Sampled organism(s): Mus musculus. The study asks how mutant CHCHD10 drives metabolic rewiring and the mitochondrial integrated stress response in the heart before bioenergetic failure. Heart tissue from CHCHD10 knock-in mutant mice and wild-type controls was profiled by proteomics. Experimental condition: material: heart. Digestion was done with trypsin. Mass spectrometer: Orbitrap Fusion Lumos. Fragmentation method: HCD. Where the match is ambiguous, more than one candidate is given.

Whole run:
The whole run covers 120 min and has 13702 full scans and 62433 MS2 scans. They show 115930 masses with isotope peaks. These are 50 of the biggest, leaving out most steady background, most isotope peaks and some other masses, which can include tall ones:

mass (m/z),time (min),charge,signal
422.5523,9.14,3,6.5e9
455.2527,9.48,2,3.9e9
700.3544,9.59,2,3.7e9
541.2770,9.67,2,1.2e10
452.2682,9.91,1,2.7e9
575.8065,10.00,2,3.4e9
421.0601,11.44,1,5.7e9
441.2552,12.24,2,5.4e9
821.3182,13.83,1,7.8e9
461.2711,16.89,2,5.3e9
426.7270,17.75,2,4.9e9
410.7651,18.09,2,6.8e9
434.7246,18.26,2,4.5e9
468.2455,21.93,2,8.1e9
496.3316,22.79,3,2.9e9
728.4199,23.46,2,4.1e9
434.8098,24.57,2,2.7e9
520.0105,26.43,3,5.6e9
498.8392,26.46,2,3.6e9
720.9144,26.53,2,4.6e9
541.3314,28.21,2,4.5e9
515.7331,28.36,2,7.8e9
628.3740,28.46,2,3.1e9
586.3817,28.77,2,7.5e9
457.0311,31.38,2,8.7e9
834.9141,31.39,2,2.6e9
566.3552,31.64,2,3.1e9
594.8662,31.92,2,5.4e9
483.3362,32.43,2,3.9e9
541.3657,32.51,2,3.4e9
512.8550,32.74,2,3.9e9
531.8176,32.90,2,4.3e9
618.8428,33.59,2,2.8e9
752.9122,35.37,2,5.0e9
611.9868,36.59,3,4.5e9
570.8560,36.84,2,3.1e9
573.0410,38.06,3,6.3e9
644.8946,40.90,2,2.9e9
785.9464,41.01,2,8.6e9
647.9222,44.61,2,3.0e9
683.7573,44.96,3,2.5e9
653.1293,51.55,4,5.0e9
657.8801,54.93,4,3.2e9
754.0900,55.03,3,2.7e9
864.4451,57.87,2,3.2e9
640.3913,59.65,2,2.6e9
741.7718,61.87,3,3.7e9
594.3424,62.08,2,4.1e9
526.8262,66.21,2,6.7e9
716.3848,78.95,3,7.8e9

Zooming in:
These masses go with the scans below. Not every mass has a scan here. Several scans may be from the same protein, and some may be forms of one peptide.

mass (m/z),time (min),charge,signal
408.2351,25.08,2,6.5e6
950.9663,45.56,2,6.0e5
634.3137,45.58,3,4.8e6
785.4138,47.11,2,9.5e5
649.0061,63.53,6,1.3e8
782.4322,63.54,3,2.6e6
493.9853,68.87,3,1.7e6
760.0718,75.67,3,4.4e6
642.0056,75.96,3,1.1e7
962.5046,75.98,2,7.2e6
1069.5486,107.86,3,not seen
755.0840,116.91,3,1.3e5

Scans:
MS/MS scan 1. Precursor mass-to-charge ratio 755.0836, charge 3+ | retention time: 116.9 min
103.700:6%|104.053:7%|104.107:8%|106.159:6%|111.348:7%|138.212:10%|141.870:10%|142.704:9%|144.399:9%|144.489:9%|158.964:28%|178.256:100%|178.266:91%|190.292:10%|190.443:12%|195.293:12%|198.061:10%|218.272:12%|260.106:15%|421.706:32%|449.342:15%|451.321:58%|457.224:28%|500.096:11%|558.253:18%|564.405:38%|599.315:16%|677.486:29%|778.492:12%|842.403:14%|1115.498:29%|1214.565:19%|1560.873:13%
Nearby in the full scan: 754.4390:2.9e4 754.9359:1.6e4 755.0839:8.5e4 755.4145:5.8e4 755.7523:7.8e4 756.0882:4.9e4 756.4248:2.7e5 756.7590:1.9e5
Labelled peaks:
Imm-M: 104.053
y1: 451.321
y2: 564.405
b2: 599.315
y3: 677.486
b4: 842.403
b7: 1115.498
b8: 1214.565
Potential peptides:
  (+304.21)-FM(+15.99)QDASDVMQLLLK(+304.21) [99%]

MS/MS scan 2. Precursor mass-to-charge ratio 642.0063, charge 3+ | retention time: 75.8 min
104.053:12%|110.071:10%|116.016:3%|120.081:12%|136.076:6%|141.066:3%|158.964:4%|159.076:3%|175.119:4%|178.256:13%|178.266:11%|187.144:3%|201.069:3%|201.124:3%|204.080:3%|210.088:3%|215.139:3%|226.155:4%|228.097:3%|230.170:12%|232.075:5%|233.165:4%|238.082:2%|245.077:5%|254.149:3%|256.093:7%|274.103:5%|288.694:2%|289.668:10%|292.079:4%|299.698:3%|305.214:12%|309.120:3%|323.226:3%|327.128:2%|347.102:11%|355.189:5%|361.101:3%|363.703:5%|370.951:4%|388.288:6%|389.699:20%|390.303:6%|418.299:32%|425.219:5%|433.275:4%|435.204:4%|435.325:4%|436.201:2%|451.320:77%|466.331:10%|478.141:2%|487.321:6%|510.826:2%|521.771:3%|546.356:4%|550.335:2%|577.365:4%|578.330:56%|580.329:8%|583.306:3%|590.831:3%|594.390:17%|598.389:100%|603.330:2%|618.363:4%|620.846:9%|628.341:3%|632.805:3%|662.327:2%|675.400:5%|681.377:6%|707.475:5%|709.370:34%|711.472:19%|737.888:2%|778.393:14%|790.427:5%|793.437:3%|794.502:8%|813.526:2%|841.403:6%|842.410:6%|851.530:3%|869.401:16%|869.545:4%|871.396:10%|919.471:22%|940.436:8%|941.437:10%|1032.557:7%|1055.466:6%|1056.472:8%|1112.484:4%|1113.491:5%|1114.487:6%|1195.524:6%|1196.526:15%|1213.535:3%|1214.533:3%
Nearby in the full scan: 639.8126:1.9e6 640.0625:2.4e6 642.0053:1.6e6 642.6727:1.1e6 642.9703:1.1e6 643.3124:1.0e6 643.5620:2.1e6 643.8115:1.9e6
Labelled peaks:
Imm-M: 104.053
Imm-F: 120.081
internal GT-18: 141.066
internal GT: 159.076
internal TL-28: 187.144
internal C(+57.02)A-28: 204.080
internal TL: 215.139
internal C(+57.02)A: 232.075
internal DGT-18: 256.093
internal DGT: 274.103
internal C(+57.02)M: 292.079
y2^2+: 299.698
tag ion: 305.214
internal C(+57.02)AD: 347.102
a1: 390.303
b1: 418.299
y1: 451.320
internal MC(+57.02)AD: 478.141
a2: 550.335
b2: 578.330
y2: 598.389
a3: 681.377
b3: 709.370
y3: 711.472
y4-18: 794.502
a4: 841.403
a4 iso1: 842.410
y5-18: 851.530
b4: 869.401
y5: 869.545
b5: 940.436
b6: 1055.466
b7: 1112.484
b7 iso1: 1113.491
b7 iso2: 1114.487
b8-18: 1195.524
b8: 1213.535
b8 iso1: 1214.533
Potential peptides:
  (+304.21)-LC(+57.02)MC(+57.02)ADGTLFK(+304.21) [99%]

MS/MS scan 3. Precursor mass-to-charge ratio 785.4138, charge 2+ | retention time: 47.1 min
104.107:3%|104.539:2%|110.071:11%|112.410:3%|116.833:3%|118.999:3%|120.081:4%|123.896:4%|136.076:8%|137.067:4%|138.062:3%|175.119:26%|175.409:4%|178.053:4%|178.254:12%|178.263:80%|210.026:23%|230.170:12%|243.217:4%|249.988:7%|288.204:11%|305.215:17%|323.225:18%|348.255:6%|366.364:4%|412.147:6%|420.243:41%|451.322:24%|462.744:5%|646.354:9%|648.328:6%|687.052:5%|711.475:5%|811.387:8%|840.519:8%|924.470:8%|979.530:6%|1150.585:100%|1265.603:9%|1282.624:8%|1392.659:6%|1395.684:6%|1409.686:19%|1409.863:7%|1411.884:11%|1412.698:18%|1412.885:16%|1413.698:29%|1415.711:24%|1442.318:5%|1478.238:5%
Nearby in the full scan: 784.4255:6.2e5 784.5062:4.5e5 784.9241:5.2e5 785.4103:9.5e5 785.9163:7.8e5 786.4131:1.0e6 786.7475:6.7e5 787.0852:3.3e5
Labelled peaks:
Imm-Y: 136.076
y1: 175.119
y2: 288.204
tag ion: 305.215
b1: 420.243
y6: 646.354
b4: 648.328
b5: 811.387
b6: 924.470
y9: 979.530
y11: 1150.585
b10-17: 1265.603
b10: 1282.624
Potential peptides:
  (+304.21)-DGNGYISAAELR [99%]

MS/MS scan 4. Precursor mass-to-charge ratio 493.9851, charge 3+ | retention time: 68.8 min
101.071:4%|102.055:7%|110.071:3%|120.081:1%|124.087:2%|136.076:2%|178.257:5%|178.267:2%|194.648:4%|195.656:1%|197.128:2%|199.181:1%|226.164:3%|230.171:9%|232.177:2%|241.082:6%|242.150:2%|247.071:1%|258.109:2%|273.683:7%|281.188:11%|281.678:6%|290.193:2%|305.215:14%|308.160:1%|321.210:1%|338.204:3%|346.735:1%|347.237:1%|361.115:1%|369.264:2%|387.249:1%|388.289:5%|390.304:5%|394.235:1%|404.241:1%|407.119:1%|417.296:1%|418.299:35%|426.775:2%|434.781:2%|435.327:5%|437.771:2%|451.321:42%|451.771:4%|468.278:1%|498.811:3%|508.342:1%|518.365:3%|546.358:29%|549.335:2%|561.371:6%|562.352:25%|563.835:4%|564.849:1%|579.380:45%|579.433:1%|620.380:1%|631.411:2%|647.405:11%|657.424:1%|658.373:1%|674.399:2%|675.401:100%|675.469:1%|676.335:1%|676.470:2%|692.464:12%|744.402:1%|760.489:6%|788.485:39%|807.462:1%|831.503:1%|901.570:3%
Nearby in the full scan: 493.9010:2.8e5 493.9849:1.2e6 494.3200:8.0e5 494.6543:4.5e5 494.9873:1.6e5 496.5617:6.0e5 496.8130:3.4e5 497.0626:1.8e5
Labelled peaks:
Imm-Q: 101.071
Imm-E: 102.055
y1^2+: 226.164
internal IQ: 242.150
internal QE: 258.109
y2-17^2+: 281.678
y2^2+: 290.193
tag ion: 305.215
y3^2+: 346.735
a1: 390.304
b1: 418.299
y1: 451.321
a2: 518.365
b2: 546.358
y2-18: 561.371
y2-17: 562.352
y2: 579.380
a3: 647.405
b3-17: 658.373
b3: 675.401
y3: 692.464
a4: 760.489
b4: 788.485
b5: 901.570
Potential peptides:
  (+304.21)-LQELIQK(+304.21) [80%]

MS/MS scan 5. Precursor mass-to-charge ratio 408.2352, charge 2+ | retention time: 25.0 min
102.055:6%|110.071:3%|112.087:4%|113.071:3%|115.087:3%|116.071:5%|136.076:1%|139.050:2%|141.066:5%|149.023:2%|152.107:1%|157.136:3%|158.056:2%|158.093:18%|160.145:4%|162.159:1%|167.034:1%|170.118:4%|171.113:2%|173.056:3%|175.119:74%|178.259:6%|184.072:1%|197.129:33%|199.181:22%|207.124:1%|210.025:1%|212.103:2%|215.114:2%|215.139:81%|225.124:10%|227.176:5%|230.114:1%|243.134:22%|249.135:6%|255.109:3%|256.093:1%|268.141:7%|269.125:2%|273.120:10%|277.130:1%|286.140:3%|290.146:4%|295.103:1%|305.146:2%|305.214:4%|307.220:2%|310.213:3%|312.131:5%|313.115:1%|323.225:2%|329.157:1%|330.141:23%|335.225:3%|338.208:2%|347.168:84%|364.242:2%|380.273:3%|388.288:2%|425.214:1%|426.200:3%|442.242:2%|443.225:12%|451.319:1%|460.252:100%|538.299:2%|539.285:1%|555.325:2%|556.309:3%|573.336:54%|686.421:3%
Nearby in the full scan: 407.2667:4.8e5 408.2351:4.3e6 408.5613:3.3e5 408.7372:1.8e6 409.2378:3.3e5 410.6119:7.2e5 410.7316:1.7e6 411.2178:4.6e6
Labelled peaks:
a1: 102.055
Imm-R-17: 112.087
y1-17: 158.093
y1: 175.119
internal IL-28: 199.181
a2: 215.139
b2-18: 225.124
internal IL: 227.176
b2: 243.134
internal TSP: 286.140
b3-18: 338.208
y4-18: 442.242
y4-17: 443.225
y4: 460.252
y5-18: 555.325
y5-17: 556.309
y5: 573.336
y6: 686.421
Potential peptides:
  (+42.01)-SILTSPR [60%]

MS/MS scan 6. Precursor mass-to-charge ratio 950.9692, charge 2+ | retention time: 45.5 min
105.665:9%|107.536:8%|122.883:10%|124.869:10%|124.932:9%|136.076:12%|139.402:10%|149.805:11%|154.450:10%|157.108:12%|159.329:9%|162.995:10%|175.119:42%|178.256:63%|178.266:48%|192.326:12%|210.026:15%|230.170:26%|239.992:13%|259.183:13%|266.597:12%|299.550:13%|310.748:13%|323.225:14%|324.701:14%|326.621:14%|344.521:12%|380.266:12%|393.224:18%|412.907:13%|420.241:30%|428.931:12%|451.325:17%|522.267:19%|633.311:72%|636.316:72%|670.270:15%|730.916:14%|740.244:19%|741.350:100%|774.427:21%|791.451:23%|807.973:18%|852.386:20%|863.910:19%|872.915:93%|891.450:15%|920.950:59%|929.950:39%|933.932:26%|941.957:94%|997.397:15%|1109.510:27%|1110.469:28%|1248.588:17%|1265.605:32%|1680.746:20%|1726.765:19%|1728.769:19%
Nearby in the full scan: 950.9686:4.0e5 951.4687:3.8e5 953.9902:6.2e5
Labelled peaks:
y1-18: 157.108
y1: 175.119
y3: 393.224
b1: 420.241
y4: 522.267
y10^2+: 633.311
b3: 636.316
y12^2+: 741.350
y6-17: 774.427
y6: 791.451
b5: 852.386
b12^2+: 863.910
parent-18^2+: 941.957
b7: 1110.469
y10-17: 1248.588
y10: 1265.605
Potential peptides:
  (+304.21)-DTDSEEEIREAFR [99%]

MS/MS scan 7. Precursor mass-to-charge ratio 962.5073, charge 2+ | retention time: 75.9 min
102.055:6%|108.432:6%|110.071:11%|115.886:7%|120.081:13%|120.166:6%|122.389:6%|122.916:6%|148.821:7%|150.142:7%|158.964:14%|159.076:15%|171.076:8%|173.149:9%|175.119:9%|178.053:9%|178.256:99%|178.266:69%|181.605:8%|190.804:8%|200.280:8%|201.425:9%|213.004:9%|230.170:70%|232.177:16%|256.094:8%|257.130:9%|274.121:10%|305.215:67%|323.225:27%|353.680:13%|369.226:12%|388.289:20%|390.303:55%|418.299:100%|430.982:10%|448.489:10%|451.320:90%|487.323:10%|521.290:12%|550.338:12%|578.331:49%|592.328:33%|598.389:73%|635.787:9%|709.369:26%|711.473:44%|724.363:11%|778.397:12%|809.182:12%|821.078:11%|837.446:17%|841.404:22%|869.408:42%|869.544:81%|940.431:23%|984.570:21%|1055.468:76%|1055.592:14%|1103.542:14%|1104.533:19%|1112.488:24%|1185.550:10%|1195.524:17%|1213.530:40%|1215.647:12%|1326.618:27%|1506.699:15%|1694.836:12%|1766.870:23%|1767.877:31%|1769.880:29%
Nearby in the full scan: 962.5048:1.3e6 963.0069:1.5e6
The same neutral mass as scan 2, at another charge and at about the same time. Recurring here: that scan's b5, b6, b7, b8, y1, y2, y3 and y5.
Labelled peaks:
Imm-F: 120.081
internal GT: 159.076
tag ion: 305.215
a1: 390.303
b1: 418.299
y1: 451.320
a2: 550.338
b2: 578.331
y2: 598.389
b3: 709.369
y3: 711.473
a4: 841.404
b4: 869.408
y5: 869.544
b5: 940.431
y6: 984.570
b6: 1055.468
b7: 1112.488
b8-18: 1195.524
b8: 1213.530
y8: 1215.647
b9: 1326.618
y10: 1506.699
Potential peptides:
  (+304.21)-LC(+57.02)MC(+57.02)ADGTLFK(+304.21) [99%]

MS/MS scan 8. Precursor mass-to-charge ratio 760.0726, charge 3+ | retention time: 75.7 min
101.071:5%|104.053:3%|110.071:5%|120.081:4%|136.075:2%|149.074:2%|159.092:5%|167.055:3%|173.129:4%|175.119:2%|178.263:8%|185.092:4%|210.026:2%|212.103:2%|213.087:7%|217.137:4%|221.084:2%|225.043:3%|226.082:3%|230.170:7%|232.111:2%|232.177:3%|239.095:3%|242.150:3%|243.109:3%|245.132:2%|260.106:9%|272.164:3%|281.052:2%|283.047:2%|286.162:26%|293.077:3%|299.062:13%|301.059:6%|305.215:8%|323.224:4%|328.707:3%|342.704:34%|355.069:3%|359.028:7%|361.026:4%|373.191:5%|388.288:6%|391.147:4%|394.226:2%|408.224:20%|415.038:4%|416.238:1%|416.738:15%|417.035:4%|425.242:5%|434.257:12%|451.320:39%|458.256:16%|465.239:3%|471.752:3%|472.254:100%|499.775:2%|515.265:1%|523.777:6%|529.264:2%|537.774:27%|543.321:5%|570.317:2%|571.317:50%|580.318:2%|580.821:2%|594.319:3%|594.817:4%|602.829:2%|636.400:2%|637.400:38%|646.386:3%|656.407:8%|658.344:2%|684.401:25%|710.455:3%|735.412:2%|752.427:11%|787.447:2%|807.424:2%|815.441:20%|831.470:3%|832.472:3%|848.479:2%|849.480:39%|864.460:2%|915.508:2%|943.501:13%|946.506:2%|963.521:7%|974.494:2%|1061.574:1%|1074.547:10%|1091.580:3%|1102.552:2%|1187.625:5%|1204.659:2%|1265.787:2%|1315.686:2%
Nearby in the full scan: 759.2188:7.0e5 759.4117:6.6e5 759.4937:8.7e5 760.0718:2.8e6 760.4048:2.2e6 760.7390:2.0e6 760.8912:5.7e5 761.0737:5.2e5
Labelled peaks:
Imm-Q: 101.071
Imm-M: 104.053
Imm-H: 110.071
Imm-W: 159.092
internal PD-28: 185.092
internal NP: 212.103
internal PD: 213.087
internal IM-28: 217.137
internal MQ-28: 232.111
internal LQ: 242.150
internal QN: 243.109
internal IM: 245.132
internal MQ: 260.106
b2^2+: 286.162
tag ion: 305.215
b3^2+: 342.704
internal IMQ: 373.191
internal MQM: 391.147
b4^2+: 408.224
y4-18^2+: 416.238
y4^2+: 425.242
b1: 434.257
y1: 451.320
b5^2+: 472.254
b6-17^2+: 529.264
b6^2+: 537.774
a2: 543.321
b2: 571.317
b7^2+: 594.319
b7^2+ iso1: 594.817
y2: 637.400
a3: 656.407
b8^2+: 658.344
b3: 684.401
y3: 752.427
a4: 787.447
b4: 815.441
y4-18: 831.470
y4-18 iso1: 832.472
y4: 849.480
a5: 915.508
b5: 943.501
y5: 963.521
b6: 1074.547
y6: 1091.580
b7: 1187.625
y7: 1204.659
b8: 1315.686
Potential peptides:
  (+304.21)-EHIMQMLQNPDWK(+304.21) [99%]

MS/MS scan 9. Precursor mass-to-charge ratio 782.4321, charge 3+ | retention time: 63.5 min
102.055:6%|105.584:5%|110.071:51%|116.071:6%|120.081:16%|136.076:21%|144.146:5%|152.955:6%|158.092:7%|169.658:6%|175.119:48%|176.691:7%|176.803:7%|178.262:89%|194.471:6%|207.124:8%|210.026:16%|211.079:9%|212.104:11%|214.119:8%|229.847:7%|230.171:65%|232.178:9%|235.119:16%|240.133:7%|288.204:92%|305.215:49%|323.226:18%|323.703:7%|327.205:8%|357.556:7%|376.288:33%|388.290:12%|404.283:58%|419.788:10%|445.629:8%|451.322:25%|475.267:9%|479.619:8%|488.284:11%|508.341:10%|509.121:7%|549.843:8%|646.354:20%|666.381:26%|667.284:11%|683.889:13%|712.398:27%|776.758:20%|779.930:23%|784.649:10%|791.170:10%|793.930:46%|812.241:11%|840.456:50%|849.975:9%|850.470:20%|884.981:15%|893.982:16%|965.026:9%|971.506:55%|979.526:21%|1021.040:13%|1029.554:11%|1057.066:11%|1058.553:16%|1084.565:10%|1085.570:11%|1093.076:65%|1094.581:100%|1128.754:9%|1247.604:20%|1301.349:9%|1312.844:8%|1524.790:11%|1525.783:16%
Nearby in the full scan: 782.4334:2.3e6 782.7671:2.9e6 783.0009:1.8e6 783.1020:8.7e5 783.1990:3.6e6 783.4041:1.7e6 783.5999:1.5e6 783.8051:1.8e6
Against scan 3, the neutral mass is about 775.46 Da heavier. The peaks in common include scan 3's y1, y2, y6 and y9.
Labelled peaks:
Imm-E: 102.055
Imm-F: 120.081
Imm-Y: 136.076
y1-17: 158.092
y1: 175.119
y2: 288.204
tag ion: 305.215
a1: 376.288
b1: 404.283
y4: 488.284
b4^2+: 549.843
y6: 646.354
b3: 666.381
b7^2+: 683.889
b8^2+: 712.398
parent-17^3+: 776.758
b9^2+: 793.930
y13^2+: 840.456
b10^2+: 850.470
b11-18^2+: 884.981
b11^2+: 893.982
b13^2+: 965.026
y15^2+: 971.506
y9: 979.526
b14-17^2+: 1021.040
b14^2+: 1029.554
y12: 1247.604
Potential peptides:
  (+304.21)-VFDK(+304.21)D(-18.01)GNGYISAAELR [85%]

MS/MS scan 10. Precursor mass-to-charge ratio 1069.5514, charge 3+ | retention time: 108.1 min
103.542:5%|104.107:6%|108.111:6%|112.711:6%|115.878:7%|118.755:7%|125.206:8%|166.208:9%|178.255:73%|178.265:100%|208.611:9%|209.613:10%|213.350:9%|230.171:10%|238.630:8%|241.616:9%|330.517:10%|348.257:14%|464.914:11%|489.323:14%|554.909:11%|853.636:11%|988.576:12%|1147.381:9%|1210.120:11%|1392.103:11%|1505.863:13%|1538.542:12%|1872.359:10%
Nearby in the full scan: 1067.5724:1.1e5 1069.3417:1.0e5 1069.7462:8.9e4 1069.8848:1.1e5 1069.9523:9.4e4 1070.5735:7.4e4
Labelled peaks: nothing assigned
Potential peptides: unknown

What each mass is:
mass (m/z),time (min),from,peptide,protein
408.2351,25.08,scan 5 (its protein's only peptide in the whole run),(+42.01)-SILTSPR (uncertain),"Cfap61, if the peptide is right (rests on one peptide)"
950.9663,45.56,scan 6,(+304.21)-DTDSEEEIREAFR,Calm1 (or a close relative)
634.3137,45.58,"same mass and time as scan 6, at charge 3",(+304.21)-DTDSEEEIREAFR,Calm1 (or a close relative)
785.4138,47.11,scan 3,(+304.21)-DGNGYISAAELR,Calm1
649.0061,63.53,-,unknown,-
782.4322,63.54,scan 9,(+304.21)-VFDK(+304.21)D(-18.01)GNGYISAAELR,Calm1
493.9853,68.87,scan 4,(+304.21)-LQELIQK(+304.21) (uncertain),"Ipo5 (or a close relative), if the peptide is right"
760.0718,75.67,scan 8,(+304.21)-EHIMQMLQNPDWK(+304.21),Ipo5
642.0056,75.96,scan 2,(+304.21)-LC(+57.02)MC(+57.02)ADGTLFK(+304.21),Sgcb
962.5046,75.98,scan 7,(+304.21)-LC(+57.02)MC(+57.02)ADGTLFK(+304.21),Sgcb
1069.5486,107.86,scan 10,unknown,-
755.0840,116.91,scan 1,(+304.21)-FM(+15.99)QDASDVMQLLLK(+304.21),Ipo5

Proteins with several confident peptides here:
- Scans 1 and 8: 2 peptides of Importin-5 (Ipo5, Q8BKC5). These scans cover residues 361-373 and 573-586 of its 1097 residues. Scan 4 may belong here too.
- Scans 3, 6 and 9: 3 peptides of Calmodulin-1 (Calm1, P0DP26). These scans cover residues 79-107 of its 149 residues. 1 of the peptides could also come from a close relative.